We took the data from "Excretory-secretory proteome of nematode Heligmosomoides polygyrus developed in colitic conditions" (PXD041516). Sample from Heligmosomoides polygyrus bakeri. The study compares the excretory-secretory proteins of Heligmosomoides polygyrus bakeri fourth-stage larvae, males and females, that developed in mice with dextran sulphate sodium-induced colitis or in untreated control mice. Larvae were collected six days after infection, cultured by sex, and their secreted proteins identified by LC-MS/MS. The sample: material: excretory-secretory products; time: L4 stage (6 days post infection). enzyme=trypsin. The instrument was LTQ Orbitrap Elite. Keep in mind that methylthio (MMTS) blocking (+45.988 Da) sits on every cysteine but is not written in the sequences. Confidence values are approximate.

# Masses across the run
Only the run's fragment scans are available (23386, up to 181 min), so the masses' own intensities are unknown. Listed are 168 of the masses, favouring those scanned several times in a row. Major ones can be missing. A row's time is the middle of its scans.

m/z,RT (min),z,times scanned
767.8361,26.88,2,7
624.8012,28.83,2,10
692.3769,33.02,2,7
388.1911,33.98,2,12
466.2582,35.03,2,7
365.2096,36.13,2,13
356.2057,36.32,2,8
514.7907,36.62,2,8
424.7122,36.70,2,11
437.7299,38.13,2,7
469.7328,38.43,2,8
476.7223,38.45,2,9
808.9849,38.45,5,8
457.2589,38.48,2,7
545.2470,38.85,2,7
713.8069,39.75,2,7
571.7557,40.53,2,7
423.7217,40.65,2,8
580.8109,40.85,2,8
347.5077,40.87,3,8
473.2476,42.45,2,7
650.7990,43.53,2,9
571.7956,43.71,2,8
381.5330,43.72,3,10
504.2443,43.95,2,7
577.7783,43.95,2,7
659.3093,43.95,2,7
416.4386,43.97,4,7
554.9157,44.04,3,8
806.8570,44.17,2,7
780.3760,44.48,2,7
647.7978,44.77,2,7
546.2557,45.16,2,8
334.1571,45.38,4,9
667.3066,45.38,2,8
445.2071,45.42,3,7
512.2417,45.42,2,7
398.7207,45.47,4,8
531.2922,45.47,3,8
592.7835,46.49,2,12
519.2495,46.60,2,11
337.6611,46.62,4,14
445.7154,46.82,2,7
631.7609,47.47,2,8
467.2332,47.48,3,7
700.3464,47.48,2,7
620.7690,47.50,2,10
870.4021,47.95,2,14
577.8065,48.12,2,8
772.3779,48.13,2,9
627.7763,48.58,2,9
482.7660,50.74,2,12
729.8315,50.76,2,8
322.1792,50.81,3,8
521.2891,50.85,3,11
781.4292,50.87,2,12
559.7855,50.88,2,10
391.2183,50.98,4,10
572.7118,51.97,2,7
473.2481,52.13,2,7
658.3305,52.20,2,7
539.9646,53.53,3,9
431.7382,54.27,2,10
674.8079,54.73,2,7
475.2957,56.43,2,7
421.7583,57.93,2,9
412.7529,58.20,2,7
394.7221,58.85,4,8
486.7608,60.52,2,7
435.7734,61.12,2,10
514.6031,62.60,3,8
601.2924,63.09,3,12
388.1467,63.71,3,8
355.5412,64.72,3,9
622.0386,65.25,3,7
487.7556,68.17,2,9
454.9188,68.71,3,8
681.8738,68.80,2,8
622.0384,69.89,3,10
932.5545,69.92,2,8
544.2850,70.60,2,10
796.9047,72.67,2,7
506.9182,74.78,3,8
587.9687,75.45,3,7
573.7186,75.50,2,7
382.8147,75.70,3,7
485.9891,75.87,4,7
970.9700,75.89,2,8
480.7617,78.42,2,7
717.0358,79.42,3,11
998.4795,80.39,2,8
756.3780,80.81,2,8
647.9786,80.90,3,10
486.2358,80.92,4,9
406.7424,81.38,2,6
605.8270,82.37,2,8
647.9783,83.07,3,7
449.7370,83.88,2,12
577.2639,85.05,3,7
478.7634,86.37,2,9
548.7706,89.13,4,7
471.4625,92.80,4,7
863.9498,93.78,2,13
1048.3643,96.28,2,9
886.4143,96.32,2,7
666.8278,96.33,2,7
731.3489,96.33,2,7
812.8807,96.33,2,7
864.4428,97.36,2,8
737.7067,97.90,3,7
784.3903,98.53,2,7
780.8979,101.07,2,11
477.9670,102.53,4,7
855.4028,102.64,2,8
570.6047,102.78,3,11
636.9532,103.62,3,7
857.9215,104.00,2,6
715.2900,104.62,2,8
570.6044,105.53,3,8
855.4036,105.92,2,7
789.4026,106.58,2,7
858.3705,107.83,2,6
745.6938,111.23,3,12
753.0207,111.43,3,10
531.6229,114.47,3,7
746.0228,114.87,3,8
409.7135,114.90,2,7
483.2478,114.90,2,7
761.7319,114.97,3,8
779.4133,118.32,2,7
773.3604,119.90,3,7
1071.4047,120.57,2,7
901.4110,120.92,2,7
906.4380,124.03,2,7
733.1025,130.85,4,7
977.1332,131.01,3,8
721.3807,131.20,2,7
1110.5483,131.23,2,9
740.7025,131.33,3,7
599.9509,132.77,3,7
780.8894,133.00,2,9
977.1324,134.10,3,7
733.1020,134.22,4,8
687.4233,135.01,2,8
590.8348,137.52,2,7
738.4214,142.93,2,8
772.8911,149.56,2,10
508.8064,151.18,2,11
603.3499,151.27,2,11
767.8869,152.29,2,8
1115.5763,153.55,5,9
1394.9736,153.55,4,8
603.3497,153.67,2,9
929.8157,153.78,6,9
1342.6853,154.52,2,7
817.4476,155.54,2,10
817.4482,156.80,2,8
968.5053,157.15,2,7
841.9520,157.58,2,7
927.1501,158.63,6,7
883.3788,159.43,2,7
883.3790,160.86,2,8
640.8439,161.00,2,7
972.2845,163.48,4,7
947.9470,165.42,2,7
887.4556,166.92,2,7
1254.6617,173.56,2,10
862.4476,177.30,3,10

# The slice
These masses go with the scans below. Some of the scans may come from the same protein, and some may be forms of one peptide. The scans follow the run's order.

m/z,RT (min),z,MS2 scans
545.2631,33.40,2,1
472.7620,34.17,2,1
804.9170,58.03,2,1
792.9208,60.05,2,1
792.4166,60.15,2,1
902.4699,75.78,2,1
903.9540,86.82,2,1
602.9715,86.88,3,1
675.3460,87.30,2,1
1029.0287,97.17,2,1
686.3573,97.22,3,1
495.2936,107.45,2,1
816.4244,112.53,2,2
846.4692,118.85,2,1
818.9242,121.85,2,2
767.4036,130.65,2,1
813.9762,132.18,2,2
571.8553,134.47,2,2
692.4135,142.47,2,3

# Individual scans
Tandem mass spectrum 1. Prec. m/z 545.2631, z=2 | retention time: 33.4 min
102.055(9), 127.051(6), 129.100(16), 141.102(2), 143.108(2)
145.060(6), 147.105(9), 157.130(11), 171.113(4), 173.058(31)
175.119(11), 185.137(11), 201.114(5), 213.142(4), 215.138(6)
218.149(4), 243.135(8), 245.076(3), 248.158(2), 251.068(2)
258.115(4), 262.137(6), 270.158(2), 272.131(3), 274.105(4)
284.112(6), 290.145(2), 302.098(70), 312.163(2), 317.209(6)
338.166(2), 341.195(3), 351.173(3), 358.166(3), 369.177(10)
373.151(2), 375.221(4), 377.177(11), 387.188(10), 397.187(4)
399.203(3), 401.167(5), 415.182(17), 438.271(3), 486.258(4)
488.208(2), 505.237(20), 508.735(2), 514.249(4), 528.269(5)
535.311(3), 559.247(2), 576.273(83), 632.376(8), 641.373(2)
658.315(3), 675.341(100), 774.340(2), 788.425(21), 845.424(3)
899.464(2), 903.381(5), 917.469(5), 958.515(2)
Assigned peaks:
175.119  y1 +R
290.145  y2 +D
377.177  y3 +S
505.237  y4 +Q
576.273  y5 +A
675.341  y6 +V
788.425  y7 +I
917.469  y8 +E
173.058  b2 +GD
302.098  b3 +E
415.182  b4 +I
514.249  b5 +V
488.208  y4-NH3
559.247  y5-NH3
658.315  y6-NH3
899.464  y8-H2O
145.060  a2
274.105  a3
387.188  a4
486.258  a5
171.113  int(VA)
215.138  int(EI-CO)
243.135  int(EI)
245.076  int(DE)
102.055  imm E
Proposed sequence: GDEIVAQSDR (99%)
Protein: Immunoglobulin I-set domain protein (HPBE_LOCUS15848, A0A183G385)

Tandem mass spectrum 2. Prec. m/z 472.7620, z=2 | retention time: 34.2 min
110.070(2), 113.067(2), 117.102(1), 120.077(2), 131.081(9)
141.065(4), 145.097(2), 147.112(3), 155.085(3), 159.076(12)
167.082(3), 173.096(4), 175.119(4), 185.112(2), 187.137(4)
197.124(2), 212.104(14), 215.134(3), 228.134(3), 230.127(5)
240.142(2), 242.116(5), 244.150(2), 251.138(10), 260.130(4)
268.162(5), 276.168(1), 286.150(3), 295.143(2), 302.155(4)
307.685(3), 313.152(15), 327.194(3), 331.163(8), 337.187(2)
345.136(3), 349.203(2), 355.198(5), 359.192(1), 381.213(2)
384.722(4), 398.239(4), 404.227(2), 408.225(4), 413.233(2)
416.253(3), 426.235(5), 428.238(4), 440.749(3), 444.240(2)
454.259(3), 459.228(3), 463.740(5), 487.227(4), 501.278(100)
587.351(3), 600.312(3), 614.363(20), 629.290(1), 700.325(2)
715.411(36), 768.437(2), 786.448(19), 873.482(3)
Assigned peaks:
175.119  y1 +R
276.168  y2 +T
404.227  y3 +Q
501.278  y4 +P
251.138  y4 2+
614.363  y5 +L
307.685  y5 2+
715.411  y6 +T
786.448  y7 +A
873.482  y8 +S
159.076  b2 +AS
331.163  b4 +AT
444.240  b5 +L
349.203  y6-H2O 2+
768.437  y7-H2O
384.722  y7-H2O 2+
428.238  y8-H2O 2+
141.065  b2-H2O
212.104  b3-H2O
313.152  b4-H2O
426.235  b5-H2O
131.081  a2
416.253  a5
Proposed sequence: ASATLPQTR (99%)
Protein: PAZ domain-containing protein (HPBE_LOCUS14784, A0A183G0Y0)

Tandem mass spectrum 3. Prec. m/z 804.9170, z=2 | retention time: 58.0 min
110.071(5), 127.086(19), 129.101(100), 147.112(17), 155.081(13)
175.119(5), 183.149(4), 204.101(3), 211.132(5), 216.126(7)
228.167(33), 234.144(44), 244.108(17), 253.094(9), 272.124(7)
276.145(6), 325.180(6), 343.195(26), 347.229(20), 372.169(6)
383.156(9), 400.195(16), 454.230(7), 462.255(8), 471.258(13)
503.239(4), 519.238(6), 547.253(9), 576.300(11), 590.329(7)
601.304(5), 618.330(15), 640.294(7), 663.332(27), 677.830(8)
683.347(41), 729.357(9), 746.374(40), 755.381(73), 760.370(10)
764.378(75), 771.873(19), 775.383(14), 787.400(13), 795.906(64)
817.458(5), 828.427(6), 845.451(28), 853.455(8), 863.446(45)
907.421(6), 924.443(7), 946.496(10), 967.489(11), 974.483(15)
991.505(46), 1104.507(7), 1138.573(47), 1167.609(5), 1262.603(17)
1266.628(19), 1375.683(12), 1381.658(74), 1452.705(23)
Assigned peaks:
147.112  y1 +K
234.144  y2 +S
347.229  y3 +L
462.255  y4 +D
576.300  y5 +N
663.332  y6 +S
764.378  y7 +T
863.446  y8 +V
991.505  y9 +Q
1138.573  y10 +F
1266.628  y11 +Q
1381.658  y12 +D
755.381  y13 2+ +K
228.167  b2 +VK
343.195  b3 +D
471.258  b4 +Q
618.330  b5 +F
746.374  b6 +Q
845.451  b7 +V
946.496  b8 +T
1262.603  b11 +SND
1375.683  b12 +L
129.101  y1-H2O
974.483  y9-NH3
454.230  b4-NH3
601.304  b5-NH3
729.357  b6-NH3
828.427  b7-NH3
590.329  a5
817.458  a7
795.906  precursor-H2O 2+
Proposed sequence: VKDQFQVTSNDLSK (99%)
Protein: PAZ domain-containing protein (HPBE_LOCUS14784, A0A183G0Y0)

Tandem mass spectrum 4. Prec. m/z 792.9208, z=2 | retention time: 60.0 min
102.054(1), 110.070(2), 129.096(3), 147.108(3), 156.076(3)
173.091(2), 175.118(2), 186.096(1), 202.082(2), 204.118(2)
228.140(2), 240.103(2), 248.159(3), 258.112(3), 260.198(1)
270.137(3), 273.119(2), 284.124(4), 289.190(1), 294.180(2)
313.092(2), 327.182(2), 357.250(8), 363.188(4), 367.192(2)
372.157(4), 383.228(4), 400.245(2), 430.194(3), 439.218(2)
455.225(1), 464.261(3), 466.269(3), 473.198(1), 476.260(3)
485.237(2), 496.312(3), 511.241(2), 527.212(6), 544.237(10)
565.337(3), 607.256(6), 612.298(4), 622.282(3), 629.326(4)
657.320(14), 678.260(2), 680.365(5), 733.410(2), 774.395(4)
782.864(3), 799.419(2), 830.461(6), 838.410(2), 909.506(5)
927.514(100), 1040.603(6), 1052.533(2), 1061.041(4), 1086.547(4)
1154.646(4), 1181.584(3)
Assigned peaks:
248.159  y2 +TK
363.188  y3 +D
733.410  y7
830.461  y8 +P
927.514  y9 +P
464.261  y9 2+
1040.603  y10 +I
1154.646  y11 +N
173.091  b2 +AT
430.194  b4 +EQ
544.237  b5 +N
657.320  b6 +I
909.506  y9-H2O
284.124  b3-H2O
527.212  b5-NH3
629.326  a6
473.198  int(TEQN)
485.237  int(EQNI)
565.337  int(PPGTVI)
102.054  imm E
Proposed sequence: ATEQNIPPGTVIDTK isolated at M+1 (99%)
Protein: PAZ domain-containing protein (HPBE_LOCUS14784, A0A183G0Y0)

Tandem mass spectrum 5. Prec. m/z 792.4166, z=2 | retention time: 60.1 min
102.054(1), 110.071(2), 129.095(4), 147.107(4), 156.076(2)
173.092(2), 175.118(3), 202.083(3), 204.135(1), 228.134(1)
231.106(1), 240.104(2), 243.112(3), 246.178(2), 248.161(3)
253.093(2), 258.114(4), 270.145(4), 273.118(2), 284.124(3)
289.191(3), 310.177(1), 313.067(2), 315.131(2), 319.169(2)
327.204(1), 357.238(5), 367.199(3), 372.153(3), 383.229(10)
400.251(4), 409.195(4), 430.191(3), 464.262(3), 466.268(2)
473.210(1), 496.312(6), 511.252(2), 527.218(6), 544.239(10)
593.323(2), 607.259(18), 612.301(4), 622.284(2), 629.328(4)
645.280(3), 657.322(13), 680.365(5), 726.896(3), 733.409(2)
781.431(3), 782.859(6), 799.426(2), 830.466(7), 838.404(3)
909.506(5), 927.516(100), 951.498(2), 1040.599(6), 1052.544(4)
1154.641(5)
Assigned peaks:
248.161  y2 +TK
733.409  y7
830.466  y8 +P
927.516  y9 +P
464.262  y9 2+
1040.599  y10 +I
1154.641  y11 +N
173.092  b2 +AT
430.191  b4 +EQ
544.239  b5 +N
657.322  b6 +I
909.506  y9-H2O
284.124  b3-H2O
629.328  a6
228.134  int(NI)
372.153  int(EQN)
102.054  imm E
Proposed sequence: ATEQNIPPGTVIDTK (99%)
Protein: PAZ domain-containing protein (HPBE_LOCUS14784, A0A183G0Y0)

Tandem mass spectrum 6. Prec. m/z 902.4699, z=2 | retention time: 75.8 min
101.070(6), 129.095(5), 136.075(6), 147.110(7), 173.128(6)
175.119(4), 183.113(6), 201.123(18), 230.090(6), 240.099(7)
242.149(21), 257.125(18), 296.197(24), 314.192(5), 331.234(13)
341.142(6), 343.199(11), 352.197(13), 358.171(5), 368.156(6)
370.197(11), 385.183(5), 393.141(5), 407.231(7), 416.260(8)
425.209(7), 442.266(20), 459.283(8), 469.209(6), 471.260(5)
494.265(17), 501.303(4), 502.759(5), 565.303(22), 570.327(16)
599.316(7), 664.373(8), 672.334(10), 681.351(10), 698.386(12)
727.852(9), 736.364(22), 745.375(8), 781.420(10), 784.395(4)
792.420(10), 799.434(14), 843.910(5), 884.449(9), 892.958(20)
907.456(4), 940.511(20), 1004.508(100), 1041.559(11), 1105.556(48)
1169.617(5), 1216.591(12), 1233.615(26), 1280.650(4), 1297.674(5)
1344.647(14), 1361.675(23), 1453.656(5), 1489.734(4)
Assigned peaks:
407.231  y3 +M(+15.99)IK
494.265  y4 +S
565.303  y5 +A
664.373  y6 +V
907.456  y8 +DQ
1004.508  y9 +P
502.759  y9 2+
1105.556  y10 +T
1233.615  y11 +Q
1361.675  y12 +Q
1489.734  y13 +Q
745.375  y13 2+
201.123  b2 +VT
442.266  b4 +LQ
570.327  b5 +Q
698.386  b6 +Q
799.434  b7 +T
501.303  y5-CH4SO
940.511  y9-CH4SO
1041.559  y10-CH4SO
1169.617  y11-CH4SO
1216.591  y11-NH3
1297.674  y12-CH4SO
1344.647  y12-NH3
672.334  y12-H2O 2+
736.364  y13-H2O 2+
183.113  b2-H2O
296.197  b3-H2O
781.420  b7-H2O
173.128  a2
892.958  precursor-H2O 2+
242.149  int(LQ)
257.125  int(QQ)
343.199  int(TLQ)
358.171  int(QQT)
385.183  int(QQQ)
471.260  int(TLQQ)
101.070  imm Q
Proposed sequence: VTLQQQTPDQVASM(+15.99)IK isolated at M+1 (99%)
Protein: PAZ domain-containing protein (HPBE_LOCUS14784, A0A183G0Y0)

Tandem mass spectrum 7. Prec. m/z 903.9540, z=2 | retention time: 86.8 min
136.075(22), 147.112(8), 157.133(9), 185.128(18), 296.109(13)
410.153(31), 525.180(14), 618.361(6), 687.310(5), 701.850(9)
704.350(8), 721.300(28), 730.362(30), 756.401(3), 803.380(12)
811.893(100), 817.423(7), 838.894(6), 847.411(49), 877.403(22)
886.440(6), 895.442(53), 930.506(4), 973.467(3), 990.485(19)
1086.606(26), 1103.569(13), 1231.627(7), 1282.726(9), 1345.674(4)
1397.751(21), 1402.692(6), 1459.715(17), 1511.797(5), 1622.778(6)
Assigned peaks:
147.112  y1 +K
296.109  y2 +C
410.153  y3 +N
525.180  y4 +D
721.300  y6 +PV
877.403  y7 +R
990.485  y8 +L
1103.569  y9 +I
1231.627  y10 +Q
1345.674  y11 +N
1402.692  y12 +G
701.850  y12 2+
1459.715  y13 +G
730.362  y13 2+
1622.778  y14 +Y
811.893  y14 2+
847.411  y15 2+ +A
185.128  b2 +IA
817.423  b8
930.506  b9 +L
1086.606  b10 +R
1282.726  b12 +PV
1397.751  b13 +D
1511.797  b14 +N
756.401  b14 2+
973.467  y8-NH3
803.380  y14-NH3 2+
838.894  y15-NH3 2+
687.310  b7-NH3
157.133  a2
895.442  precursor-NH3 2+
136.075  imm Y
Proposed sequence: IAYGGNQILRPVDNCK (99%)
Protein: PAZ domain-containing protein (HPBE_LOCUS14784, A0A183G0Y0)

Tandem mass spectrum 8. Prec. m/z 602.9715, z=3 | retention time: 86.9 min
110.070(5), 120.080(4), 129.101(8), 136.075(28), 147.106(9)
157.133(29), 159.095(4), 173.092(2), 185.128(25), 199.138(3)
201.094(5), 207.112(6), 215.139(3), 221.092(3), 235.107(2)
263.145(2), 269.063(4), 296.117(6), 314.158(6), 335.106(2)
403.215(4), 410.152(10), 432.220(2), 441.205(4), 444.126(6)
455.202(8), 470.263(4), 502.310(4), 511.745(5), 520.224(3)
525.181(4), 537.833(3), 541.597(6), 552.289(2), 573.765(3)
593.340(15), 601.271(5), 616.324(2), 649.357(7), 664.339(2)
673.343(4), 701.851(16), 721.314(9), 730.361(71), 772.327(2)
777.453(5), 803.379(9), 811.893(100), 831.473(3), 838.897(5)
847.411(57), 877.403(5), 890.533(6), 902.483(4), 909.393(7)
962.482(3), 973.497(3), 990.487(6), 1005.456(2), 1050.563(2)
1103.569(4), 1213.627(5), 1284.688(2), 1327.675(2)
Same neutral mass as scan 7, in a different charge state and at about the same time. Shared peaks include that scan's y4, y7, y8, y9, y12 2+, y13 2+, y14 2+ and y15 2+.
Assigned peaks:
410.152  y3 +NCK
525.181  y4 +D
877.403  y7 +RPV
990.487  y8 +L
1103.569  y9 +I
552.289  y9 2+
616.324  y10 2+ +Q
673.343  y11 2+ +N
701.851  y12 2+ +G
730.361  y13 2+ +G
811.893  y14 2+ +Y
541.597  y14 3+
847.411  y15 2+ +A
185.128  b2 +IA
129.101  y1-H2O
1213.627  y10-H2O
664.339  y11-H2O 2+
803.379  y14-NH3 2+
838.897  y15-NH3 2+
157.133  a2
207.112  int(AY-CO)
221.092  int(YG)
235.107  int(AY)
136.075  imm Y
Proposed sequence: IAYGGNQILRPVDNCK (99%)
Protein: PAZ domain-containing protein (HPBE_LOCUS14784, A0A183G0Y0)

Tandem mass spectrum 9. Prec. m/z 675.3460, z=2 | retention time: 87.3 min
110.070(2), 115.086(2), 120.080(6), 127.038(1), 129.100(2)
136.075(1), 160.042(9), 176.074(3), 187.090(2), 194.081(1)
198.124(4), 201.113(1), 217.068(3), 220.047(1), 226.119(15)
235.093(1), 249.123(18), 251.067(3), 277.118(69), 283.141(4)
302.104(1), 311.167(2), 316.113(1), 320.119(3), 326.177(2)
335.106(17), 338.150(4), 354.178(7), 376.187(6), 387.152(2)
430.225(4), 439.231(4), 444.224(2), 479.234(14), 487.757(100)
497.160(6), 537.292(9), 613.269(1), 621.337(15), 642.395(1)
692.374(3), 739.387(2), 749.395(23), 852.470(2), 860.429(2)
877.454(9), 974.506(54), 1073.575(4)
Assigned peaks:
621.337  y5
692.374  y6 +A
749.395  y7 +G
877.454  y8 +Q
439.231  y8 2+
974.506  y9 +P
487.757  y9 2+
1073.575  y10 +V
537.292  y10 2+
277.118  b2 +FE
376.187  b3 +V
860.429  y8-NH3
430.225  y8-H2O 2+
249.123  a2
198.124  int(PQ-CO)
226.119  int(PQ)
283.141  int(PQG)
354.178  int(PQGA)
120.080  imm F
Proposed sequence: FEVPQGAPTFTR (99%)
Protein: Immunoglobulin I-set domain protein (HPBE_LOCUS15848, A0A183G385)

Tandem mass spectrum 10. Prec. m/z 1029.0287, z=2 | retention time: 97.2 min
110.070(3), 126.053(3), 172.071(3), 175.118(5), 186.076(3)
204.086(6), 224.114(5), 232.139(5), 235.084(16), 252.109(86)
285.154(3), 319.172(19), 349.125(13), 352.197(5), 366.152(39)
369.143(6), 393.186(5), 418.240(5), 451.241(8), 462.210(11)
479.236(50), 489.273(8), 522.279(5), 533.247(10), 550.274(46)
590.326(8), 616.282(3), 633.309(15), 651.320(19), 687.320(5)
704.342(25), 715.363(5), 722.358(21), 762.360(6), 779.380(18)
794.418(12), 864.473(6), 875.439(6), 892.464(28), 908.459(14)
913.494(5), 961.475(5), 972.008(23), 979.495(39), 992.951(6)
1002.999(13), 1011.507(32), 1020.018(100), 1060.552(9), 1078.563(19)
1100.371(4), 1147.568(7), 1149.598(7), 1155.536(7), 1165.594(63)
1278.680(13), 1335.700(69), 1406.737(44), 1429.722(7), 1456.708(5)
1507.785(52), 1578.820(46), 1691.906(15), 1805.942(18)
Assigned peaks:
175.118  y1 +R
232.139  y2 +G
319.172  y3 +S
418.240  y4 +V
489.273  y5 +A
590.326  y6 +T
794.418  y8 +GF
908.459  y9 +N
1165.594  y12 +SVA
1278.680  y13 +I
1335.700  y14 +G
1406.737  y15 +A
1507.785  y16 +T
1578.820  y17 +A
1691.906  y18 +L
1805.942  y19 +N
972.008  y20 2+ +H
252.109  b2 +NH
366.152  b3 +N
479.236  b4 +L
550.274  b5 +A
651.320  b6 +T
722.358  b7 +A
779.380  b8 +G
892.464  b9 +I
979.495  b10 +S
1078.563  b11 +V
1149.598  b12 +A
235.084  b2-NH3
349.125  b3-NH3
462.210  b4-NH3
533.247  b5-NH3
633.309  b6-H2O
704.342  b7-H2O
875.439  b9-NH3
961.475  b10-H2O
1060.552  b11-H2O
224.114  a2
451.241  a4
522.279  a5
864.473  a9
1020.018  precursor-H2O 2+
172.071  int(NG)
285.154  int(VAN)
110.070  imm H
Proposed sequence: NHNLATAGISVANGFTAVSGR (99%)
Protein: PAZ domain-containing protein (HPBE_LOCUS14784, A0A183G0Y0)

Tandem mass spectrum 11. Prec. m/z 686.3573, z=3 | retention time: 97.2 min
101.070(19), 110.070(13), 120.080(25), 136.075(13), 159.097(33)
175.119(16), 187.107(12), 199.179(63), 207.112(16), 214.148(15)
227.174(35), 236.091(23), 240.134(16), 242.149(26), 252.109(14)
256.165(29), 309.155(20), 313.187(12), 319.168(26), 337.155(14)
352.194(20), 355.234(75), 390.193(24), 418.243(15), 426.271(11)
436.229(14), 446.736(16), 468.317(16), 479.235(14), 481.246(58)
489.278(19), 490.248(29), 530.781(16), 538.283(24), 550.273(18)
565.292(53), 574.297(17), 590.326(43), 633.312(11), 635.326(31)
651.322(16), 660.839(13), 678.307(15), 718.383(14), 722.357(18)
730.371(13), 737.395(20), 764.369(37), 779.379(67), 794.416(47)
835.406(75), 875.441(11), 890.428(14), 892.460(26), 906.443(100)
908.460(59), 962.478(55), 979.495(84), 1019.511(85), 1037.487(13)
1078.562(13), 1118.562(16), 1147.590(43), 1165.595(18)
Same neutral mass as scan 10, at another charge and at about the same time. The peaks in common include that scan's b11, y1, y4, y5, y6, y8, y9 and y12.
Assigned peaks:
175.119  y1 +R
418.243  y4 +VSG
489.278  y5 +A
590.326  y6 +T
737.395  y7 +F
794.416  y8 +G
908.460  y9 +N
1165.595  y12 +SVA
252.109  b2 +NH
479.235  b4 +NL
550.273  b5 +A
651.322  b6 +T
722.357  b7 +A
779.379  b8 +G
390.193  b8 2+
892.460  b9 +I
446.736  b9 2+
979.495  b10 +S
490.248  b10 2+
1078.562  b11 +V
660.839  b14 2+ +ANG
1147.590  y12-H2O
574.297  y12-H2O 2+
633.312  b6-H2O
875.441  b9-NH3
962.478  b10-NH3
481.246  b10-H2O 2+
530.781  b11-H2O 2+
187.107  int(SV)
242.149  int(AGI)
436.229  int(HNLA)
110.070  imm H
120.080  imm F
Proposed sequence: NHNLATAGISVANGFTAVSGR (99%)
Protein: PAZ domain-containing protein (HPBE_LOCUS14784, A0A183G0Y0)

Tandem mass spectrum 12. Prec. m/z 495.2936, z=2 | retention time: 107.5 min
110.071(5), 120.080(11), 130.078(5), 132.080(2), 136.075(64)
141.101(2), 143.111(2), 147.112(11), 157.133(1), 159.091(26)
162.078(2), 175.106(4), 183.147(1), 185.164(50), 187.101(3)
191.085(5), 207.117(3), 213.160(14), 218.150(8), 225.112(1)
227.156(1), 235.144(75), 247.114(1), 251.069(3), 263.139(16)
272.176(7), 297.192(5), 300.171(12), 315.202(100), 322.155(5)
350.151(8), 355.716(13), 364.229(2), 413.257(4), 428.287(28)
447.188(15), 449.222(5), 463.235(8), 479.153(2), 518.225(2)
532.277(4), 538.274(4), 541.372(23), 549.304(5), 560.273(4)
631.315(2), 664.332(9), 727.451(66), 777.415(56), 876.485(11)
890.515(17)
Assigned peaks:
147.112  y1 +K
218.150  y2 +A
315.202  y3 +P
428.287  y4 +L
541.372  y5 +L
727.451  y6 +W
364.229  y6 2+
890.515  y7 +Y
263.139  b2 +VY
449.222  b3 +W
297.192  y3-H2O
355.716  y6-NH3 2+
235.144  a2
272.176  int(WL-CO)
300.171  int(WL)
322.155  int(YW-CO)
350.151  int(YW)
413.257  int(WLL)
463.235  int(YWL)
136.075  imm Y
159.091  imm W
Proposed sequence: VYWLLPAK (99%)
Protein: Transthyretin-like family protein (A0A183GCM3)

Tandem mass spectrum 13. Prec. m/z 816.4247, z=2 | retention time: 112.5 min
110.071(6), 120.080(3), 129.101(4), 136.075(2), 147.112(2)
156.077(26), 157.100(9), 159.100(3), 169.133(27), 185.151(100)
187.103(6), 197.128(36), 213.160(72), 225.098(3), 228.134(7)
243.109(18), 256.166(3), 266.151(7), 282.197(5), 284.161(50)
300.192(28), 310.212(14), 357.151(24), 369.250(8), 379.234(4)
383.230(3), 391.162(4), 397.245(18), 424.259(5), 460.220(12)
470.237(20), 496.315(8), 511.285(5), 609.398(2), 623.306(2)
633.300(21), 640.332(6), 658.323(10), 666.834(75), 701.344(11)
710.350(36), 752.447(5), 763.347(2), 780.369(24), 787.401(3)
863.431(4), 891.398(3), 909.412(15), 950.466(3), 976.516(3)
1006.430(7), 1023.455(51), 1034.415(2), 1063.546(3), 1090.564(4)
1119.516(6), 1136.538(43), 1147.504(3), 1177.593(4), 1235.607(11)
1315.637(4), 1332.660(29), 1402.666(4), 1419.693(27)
Assigned peaks:
156.077  y1 +H
243.109  y2 +S
357.151  y3 +N
470.237  y4 +L
633.300  y5 +Y
780.369  y6 +F
909.412  y7 +E
1023.455  y8 +N
1136.538  y9 +I
1235.607  y10 +V
1332.660  y11 +P
666.834  y11 2+
1419.693  y12 +S
710.350  y12 2+
213.160  b2 +IV
300.192  b3 +S
397.245  b4 +P
496.315  b5 +V
609.398  b6 +I
225.098  y2-H2O
763.347  y6-NH3
891.398  y7-H2O
1006.430  y8-NH3
1119.516  y9-NH3
1315.637  y11-NH3
658.323  y11-NH3 2+
1402.666  y12-NH3
701.344  y12-H2O 2+
379.234  b4-H2O
369.250  a4
169.133  int(PV-CO)
197.128  int(PV)
228.134  int(IN)
266.151  int(VSP-H2O)
284.161  int(VSP)
310.212  int(PVI)
383.230  int(VSPV)
391.162  int(NEF)
424.259  int(PVIN)
110.071  imm H
120.080  imm F
136.075  imm Y
Proposed sequence: IVSPVINEFYLNSH (99%)
Protein: PAZ domain-containing protein (HPBE_LOCUS14784, A0A183G0Y0)

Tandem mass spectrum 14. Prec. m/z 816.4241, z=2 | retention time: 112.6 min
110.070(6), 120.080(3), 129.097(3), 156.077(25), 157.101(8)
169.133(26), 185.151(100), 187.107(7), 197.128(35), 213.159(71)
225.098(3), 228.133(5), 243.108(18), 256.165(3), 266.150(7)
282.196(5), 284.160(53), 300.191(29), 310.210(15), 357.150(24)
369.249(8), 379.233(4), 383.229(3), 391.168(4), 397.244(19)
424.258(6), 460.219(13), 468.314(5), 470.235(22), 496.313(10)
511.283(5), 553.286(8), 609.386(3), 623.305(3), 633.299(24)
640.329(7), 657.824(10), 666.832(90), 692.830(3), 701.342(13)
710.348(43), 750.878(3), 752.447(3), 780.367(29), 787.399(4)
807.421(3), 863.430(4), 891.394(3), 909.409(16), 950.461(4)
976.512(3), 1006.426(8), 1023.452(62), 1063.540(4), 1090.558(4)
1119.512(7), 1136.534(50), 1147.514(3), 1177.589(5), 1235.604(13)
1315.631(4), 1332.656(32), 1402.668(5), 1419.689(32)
Same precursor as scan 13 and at about the same time. Recurring here: that scan's y7, y8, y9, y10, y11, y11 2+, y12 and y12 2+.
Assigned peaks:
156.077  y1 +H
243.108  y2 +S
357.150  y3 +N
470.235  y4 +L
633.299  y5 +Y
780.367  y6 +F
909.409  y7 +E
1023.452  y8 +N
1136.534  y9 +I
1235.604  y10 +V
1332.656  y11 +P
666.832  y11 2+
1419.689  y12 +S
710.348  y12 2+
213.159  b2 +IV
300.191  b3 +S
397.244  b4 +P
496.313  b5 +V
225.098  y2-H2O
891.394  y7-H2O
1006.426  y8-NH3
1119.512  y9-NH3
1315.631  y11-NH3
657.824  y11-H2O 2+
1402.668  y12-NH3
701.342  y12-H2O 2+
750.878  y13-H2O 2+
379.233  b4-H2O
369.249  a4
468.314  a5
807.421  precursor-H2O 2+
169.133  int(PV-CO)
187.107  int(VS)
197.128  int(PV)
228.133  int(IN)
266.150  int(VSP-H2O)
284.160  int(VSP)
310.210  int(PVI)
383.229  int(VSPV)
424.258  int(PVIN)
110.070  imm H
120.080  imm F
Proposed sequence: IVSPVINEFYLNSH (99%)
Protein: PAZ domain-containing protein (HPBE_LOCUS14784, A0A183G0Y0)

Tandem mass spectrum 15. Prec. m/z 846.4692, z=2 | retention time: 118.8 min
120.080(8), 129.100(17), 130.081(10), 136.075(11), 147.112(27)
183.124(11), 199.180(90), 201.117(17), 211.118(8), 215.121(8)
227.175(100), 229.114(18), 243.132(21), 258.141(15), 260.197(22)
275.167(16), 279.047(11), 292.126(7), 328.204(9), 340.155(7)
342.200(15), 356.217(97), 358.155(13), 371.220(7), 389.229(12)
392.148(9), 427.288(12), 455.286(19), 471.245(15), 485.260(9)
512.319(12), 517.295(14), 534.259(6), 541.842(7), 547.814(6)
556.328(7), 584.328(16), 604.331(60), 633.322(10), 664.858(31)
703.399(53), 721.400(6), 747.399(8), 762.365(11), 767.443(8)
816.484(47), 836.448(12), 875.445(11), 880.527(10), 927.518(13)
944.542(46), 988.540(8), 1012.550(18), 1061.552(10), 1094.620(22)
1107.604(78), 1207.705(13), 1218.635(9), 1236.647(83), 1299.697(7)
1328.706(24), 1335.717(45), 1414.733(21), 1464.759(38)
Assigned peaks:
147.112  y1 +K
260.197  y2 +I
517.295  y4 +QE
604.331  y5 +S
703.399  y6 +V
816.484  y7 +I
944.542  y8 +Q
1107.604  y9 +Y
1236.647  y10 +E
1335.717  y11 +V
1464.759  y12 +E
227.175  b2 +LL
356.217  b3 +E
455.286  b4 +V
584.328  b5 +E
747.399  b6 +Y
875.445  b7 +Q
988.540  b8 +I
927.518  y8-NH3
1218.635  y10-H2O
199.180  a2
243.132  int(LE)
342.200  int(LEV)
471.245  int(LEVE)
534.259  int(EYQI)
136.075  imm Y
Proposed sequence: LLEVEYQIVSQEIK isolated at M+1 (99%)
Protein: PAZ domain-containing protein (HPBE_LOCUS14784, A0A183G0Y0)

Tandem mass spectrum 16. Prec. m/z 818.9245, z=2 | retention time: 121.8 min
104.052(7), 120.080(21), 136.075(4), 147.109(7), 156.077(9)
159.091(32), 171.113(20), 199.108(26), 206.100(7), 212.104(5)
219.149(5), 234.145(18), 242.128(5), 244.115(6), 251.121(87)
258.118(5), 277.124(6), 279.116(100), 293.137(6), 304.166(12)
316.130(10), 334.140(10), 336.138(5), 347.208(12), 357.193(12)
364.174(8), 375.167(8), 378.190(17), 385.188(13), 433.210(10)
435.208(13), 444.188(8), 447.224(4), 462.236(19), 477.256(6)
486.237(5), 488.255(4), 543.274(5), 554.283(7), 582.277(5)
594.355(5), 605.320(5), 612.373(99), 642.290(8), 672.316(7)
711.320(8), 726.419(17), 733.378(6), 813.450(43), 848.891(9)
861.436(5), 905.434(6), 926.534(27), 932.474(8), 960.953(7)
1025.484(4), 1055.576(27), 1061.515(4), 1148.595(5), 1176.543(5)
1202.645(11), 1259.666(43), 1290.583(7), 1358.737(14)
Assigned peaks:
234.145  y2 +SK
612.373  y6
726.419  y7 +N
813.450  y8 +S
926.534  y9 +I
1055.576  y10 +E
1202.645  y11 +F
1259.666  y12 +G
1358.737  y13 +V
279.116  b2 +MF
378.190  b3 +V
435.208  b4 +G
582.277  b5 +F
711.320  b6 +E
1025.484  b9 +ISN
251.121  a2
554.283  a5
212.104  int(NP)
304.166  int(FVG)
316.130  int(GFE-H2O)
334.140  int(GFE)
433.210  int(VGFE)
447.224  int(GFEI)
104.052  imm M
120.080  imm F
Proposed sequence: MFVGFEISNPPALSK (99%)
Protein: PAZ domain-containing protein (HPBE_LOCUS14784, A0A183G0Y0)

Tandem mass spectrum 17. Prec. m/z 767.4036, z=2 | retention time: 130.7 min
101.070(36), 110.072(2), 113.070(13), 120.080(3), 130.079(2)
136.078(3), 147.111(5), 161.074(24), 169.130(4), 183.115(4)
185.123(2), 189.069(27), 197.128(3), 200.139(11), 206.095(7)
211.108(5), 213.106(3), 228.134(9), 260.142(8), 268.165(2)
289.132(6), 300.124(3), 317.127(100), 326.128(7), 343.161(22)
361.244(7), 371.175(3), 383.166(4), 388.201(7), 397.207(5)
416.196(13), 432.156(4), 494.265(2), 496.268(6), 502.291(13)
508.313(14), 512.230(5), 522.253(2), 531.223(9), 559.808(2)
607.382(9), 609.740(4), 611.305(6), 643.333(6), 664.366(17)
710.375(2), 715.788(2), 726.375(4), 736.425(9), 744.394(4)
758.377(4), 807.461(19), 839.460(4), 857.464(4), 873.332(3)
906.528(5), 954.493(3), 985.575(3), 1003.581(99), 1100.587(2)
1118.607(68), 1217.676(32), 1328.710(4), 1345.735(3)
Assigned peaks:
147.111  y1 +K
361.244  y3 +TL
508.313  y4 +F
607.382  y5 +V
736.425  y6 +E
807.461  y7 +A
906.528  y8 +V
1003.581  y9 +P
502.291  y9 2+
1118.607  y10 +D
559.808  y10 2+
1217.676  y11 +V
1345.735  y12 +Q
189.069  b2 +GM
317.127  b3 +Q
416.196  b4 +V
531.223  b5 +D
985.575  y9-H2O
1328.710  y12-NH3
664.366  y12-H2O 2+
161.074  a2
289.132  a3
388.201  a4
197.128  int(PV)
200.139  int(QV-CO)
228.134  int(QV)
268.165  int(PVA)
343.161  int(QVD)
397.207  int(PVAE)
101.070  imm Q
120.080  imm F
Proposed sequence: GMQVDPVAEVFTLK (99%)
Protein: PAZ domain-containing protein (HPBE_LOCUS14784, A0A183G0Y0)

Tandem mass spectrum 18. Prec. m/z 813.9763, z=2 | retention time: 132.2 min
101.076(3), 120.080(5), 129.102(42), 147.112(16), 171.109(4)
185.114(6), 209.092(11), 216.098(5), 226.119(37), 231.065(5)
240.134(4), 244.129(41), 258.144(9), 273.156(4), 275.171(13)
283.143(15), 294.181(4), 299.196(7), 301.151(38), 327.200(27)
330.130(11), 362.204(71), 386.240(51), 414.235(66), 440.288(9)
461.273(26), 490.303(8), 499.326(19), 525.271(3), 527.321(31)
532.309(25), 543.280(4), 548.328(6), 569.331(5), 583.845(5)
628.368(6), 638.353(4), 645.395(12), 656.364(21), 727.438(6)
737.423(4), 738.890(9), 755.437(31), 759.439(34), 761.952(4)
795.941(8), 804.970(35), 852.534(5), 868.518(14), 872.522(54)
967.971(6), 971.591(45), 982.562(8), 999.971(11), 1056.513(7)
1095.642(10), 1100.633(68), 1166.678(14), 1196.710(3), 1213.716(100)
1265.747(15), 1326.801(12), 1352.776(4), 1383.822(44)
Assigned peaks:
147.112  y1 +K
275.171  y2 +Q
362.204  y3 +S
461.273  y4 +V
532.309  y5 +A
645.395  y6 +L
759.439  y7 +N
872.522  y8 +L
971.591  y9 +V
1100.633  y10 +E
1213.716  y11 +L
1326.801  y12 +I
1383.822  y13 +G
244.129  b2 +DK
301.151  b3 +G
414.235  b4 +I
527.321  b5 +L
656.364  b6 +E
755.437  b7 +V
868.518  b8 +L
982.562  b9 +N
1095.642  b10 +L
548.328  b10 2+
1166.678  b11 +A
583.845  b11 2+
1265.747  b12 +V
1352.776  b13 +S
129.102  y1-H2O
258.144  y2-NH3
628.368  y6-NH3
226.119  b2-H2O
283.143  b3-H2O
638.353  b6-H2O
737.423  b7-H2O
273.156  a3
386.240  a4
499.326  a5
727.438  a7
804.970  precursor-H2O 2+
216.098  int(SQ)
440.288  int(VLNL)
Proposed sequence: DKGILEVLNLAVSQK (99%)
Protein: PAZ domain-containing protein (HPBE_LOCUS14784, A0A183G0Y0)

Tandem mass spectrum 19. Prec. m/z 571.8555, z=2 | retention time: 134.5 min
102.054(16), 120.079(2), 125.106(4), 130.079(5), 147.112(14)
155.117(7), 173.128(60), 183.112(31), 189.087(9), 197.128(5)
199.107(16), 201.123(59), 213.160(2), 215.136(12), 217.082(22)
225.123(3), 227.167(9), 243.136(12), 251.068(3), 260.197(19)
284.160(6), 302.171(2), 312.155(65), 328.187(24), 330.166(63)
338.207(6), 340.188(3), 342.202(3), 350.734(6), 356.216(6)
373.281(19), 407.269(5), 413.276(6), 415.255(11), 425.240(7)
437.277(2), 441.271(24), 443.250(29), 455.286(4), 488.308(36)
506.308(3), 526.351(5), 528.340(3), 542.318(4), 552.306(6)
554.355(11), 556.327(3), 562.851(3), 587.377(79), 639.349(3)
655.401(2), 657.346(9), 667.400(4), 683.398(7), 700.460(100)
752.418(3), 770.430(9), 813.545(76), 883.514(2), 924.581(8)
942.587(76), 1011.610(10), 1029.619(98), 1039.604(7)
Assigned peaks:
147.112  y1 +K
260.197  y2 +L
373.281  y3 +I
488.308  y4 +D
587.377  y5 +V
700.460  y6 +I
350.734  y6 2+
813.545  y7 +L
942.587  y8 +E
1029.619  y9 +S
201.123  b2 +LS
330.166  b3 +E
443.250  b4 +L
655.401  b6 +IV
770.430  b7 +D
883.514  b8 +I
924.581  y8-H2O
1011.610  y9-H2O
506.308  y9-H2O 2+
183.112  b2-H2O
312.155  b3-H2O
425.240  b4-H2O
752.418  b7-H2O
173.128  a2
302.171  a3
415.255  a4
562.851  precursor-H2O 2+
189.087  int(SE-CO)
213.160  int(IV)
217.082  int(SE)
225.123  int(EL-H2O)
243.136  int(EL)
328.187  int(IVD)
338.207  int(ELI-H2O)
342.202  int(DIL)
356.216  int(ELI)
441.271  int(LIVD)
455.286  int(ELIV)
102.054  imm E
Proposed sequence: LSELIVDILK (99%)
Protein: PAZ domain-containing protein (HPBE_LOCUS14784, A0A183G0Y0)

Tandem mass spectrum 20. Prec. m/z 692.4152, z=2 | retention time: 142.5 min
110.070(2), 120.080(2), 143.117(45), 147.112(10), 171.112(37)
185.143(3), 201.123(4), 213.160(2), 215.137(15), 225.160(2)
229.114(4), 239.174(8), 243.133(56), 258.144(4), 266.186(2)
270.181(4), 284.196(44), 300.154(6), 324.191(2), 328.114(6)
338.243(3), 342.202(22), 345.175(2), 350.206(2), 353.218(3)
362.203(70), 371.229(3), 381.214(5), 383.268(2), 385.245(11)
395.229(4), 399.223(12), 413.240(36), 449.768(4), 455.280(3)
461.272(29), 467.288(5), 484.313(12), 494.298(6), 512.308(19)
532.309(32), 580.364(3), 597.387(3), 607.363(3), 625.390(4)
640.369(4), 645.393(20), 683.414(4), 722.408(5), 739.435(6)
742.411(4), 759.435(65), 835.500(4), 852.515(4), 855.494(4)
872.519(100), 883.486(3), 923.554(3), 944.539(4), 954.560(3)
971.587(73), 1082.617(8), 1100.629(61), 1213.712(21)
Against scan 18, this peptide measures about 243.12 Da lighter. The peaks in common include scan 18's y4, y5, y6, y7, y8, y9, y10 and y11. Shifted by that mass: that scan's b4 to 171.112 (b2 here), b5 to 284.196 (b3 here), b6 to 413.240 (b4 here), b7 to 512.308 (b5 here), b8 to 625.390 (b6 here).
Assigned peaks:
147.112  y1 +K
362.203  y3 +SQ
461.272  y4 +V
532.309  y5 +A
645.393  y6 +L
759.435  y7 +N
872.519  y8 +L
971.587  y9 +V
1100.629  y10 +E
1213.712  y11 +L
607.363  y11 2+
171.112  b2 +GI
284.196  b3 +L
413.240  b4 +E
512.308  b5 +V
625.390  b6 +L
739.435  b7 +N
852.515  b8 +L
923.554  b9 +A
258.144  y2-NH3
345.175  y3-NH3
742.411  y7-NH3
855.494  y8-NH3
954.560  y9-NH3
1082.617  y10-H2O
266.186  b3-H2O
395.229  b4-H2O
494.298  b5-H2O
722.408  b7-NH3
835.500  b8-NH3
143.117  a2
385.245  a4
484.313  a5
683.414  precursor-H2O 2+
213.160  int(VL)
215.137  int(LE-CO)
243.133  int(LE)
324.191  int(LEV-H2O)
342.202  int(LEV)
371.229  int(LAVS)
Proposed sequence: GILEVLNLAVSQK (99%)
Protein: PAZ domain-containing protein (HPBE_LOCUS14784, A0A183G0Y0)

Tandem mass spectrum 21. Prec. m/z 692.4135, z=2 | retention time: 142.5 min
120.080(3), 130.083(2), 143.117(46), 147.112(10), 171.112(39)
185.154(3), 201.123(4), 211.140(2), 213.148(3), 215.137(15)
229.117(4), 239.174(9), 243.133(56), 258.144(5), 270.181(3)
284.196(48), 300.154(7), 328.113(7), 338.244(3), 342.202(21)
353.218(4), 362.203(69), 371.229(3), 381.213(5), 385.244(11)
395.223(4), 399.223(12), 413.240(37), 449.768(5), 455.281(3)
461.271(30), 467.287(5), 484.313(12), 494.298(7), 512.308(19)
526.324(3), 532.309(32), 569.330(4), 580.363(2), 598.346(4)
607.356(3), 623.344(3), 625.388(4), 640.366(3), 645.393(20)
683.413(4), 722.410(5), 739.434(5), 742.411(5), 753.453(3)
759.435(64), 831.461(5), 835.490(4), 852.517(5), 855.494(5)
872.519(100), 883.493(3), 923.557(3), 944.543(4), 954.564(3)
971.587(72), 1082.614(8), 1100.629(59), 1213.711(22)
The same precursor as scan 20 and at about the same time. Recurring here: scan 20's y5, y6, y7, y8, y9, y10, y11 and y11 2+.
Assigned peaks:
147.112  y1 +K
362.203  y3 +SQ
461.271  y4 +V
532.309  y5 +A
645.393  y6 +L
759.435  y7 +N
872.519  y8 +L
971.587  y9 +V
1100.629  y10 +E
1213.711  y11 +L
607.356  y11 2+
171.112  b2 +GI
284.196  b3 +L
413.240  b4 +E
512.308  b5 +V
625.388  b6 +L
739.434  b7 +N
852.517  b8 +L
923.557  b9 +A
258.144  y2-NH3
742.411  y7-NH3
855.494  y8-NH3
954.564  y9-NH3
1082.614  y10-H2O
494.298  b5-H2O
722.410  b7-NH3
835.490  b8-NH3
143.117  a2
385.244  a4
484.313  a5
683.413  precursor-H2O 2+
201.123  int(EV-CO)
215.137  int(LE-CO)
229.117  int(EV)
243.133  int(LE)
342.202  int(LEV)
371.229  int(LAVS)
Proposed sequence: GILEVLNLAVSQK (99%)
Protein: PAZ domain-containing protein (HPBE_LOCUS14784, A0A183G0Y0)

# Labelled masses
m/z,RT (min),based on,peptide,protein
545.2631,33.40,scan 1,GDEIVAQSDR,Immunoglobulin I-set domain protein (A0A183G385)
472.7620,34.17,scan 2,ASATLPQTR,PAZ domain-containing protein (A0A183G0Y0)
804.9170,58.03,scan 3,VKDQFQVTSNDLSK,PAZ domain-containing protein (A0A183G0Y0)
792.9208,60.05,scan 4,ATEQNIPPGTVIDTK isolated at M+1,PAZ domain-containing protein (A0A183G0Y0)
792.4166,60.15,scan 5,ATEQNIPPGTVIDTK,PAZ domain-containing protein (A0A183G0Y0)
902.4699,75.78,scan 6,VTLQQQTPDQVASM(+15.99)IK isolated at M+1,PAZ domain-containing protein (A0A183G0Y0)
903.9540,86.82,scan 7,IAYGGNQILRPVDNCK,PAZ domain-containing protein (A0A183G0Y0)
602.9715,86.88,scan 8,IAYGGNQILRPVDNCK,PAZ domain-containing protein (A0A183G0Y0)
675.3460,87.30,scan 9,FEVPQGAPTFTR,Immunoglobulin I-set domain protein (A0A183G385)
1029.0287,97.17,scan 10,NHNLATAGISVANGFTAVSGR,PAZ domain-containing protein (A0A183G0Y0)
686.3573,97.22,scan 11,NHNLATAGISVANGFTAVSGR,PAZ domain-containing protein (A0A183G0Y0)
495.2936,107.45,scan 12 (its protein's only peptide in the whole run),VYWLLPAK,Transthyretin-like family protein (A0A183GCM3) (rests on one peptide)
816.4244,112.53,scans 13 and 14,IVSPVINEFYLNSH,PAZ domain-containing protein (A0A183G0Y0)
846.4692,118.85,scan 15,LLEVEYQIVSQEIK isolated at M+1,PAZ domain-containing protein (A0A183G0Y0)
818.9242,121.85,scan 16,MFVGFEISNPPALSK,PAZ domain-containing protein (A0A183G0Y0)
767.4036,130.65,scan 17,GMQVDPVAEVFTLK,PAZ domain-containing protein (A0A183G0Y0)
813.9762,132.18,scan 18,DKGILEVLNLAVSQK,PAZ domain-containing protein (A0A183G0Y0)
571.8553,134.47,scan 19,LSELIVDILK,PAZ domain-containing protein (A0A183G0Y0)
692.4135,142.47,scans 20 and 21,GILEVLNLAVSQK,PAZ domain-containing protein (A0A183G0Y0)

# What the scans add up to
- Scans 1 and 9: 2 peptides of Immunoglobulin I-set domain protein (HPBE_LOCUS15848, A0A183G385). These scans cover residues 163-172 and 222-233 of its 338 residues.
- Scans 2, 3, 4, 5, 6, 7, 8, 10, 11, 13, 14, 15, 16, 17, 18, 19, 20 and 21: 13 peptides of PAZ domain-containing protein (HPBE_LOCUS14784, A0A183G0Y0). These scans cover residues 180-193, 203-217, 416-440, 457-477, 484-499, 547-560, 598-611, 665-679, 726-735 and 809-837 of its 935 residues.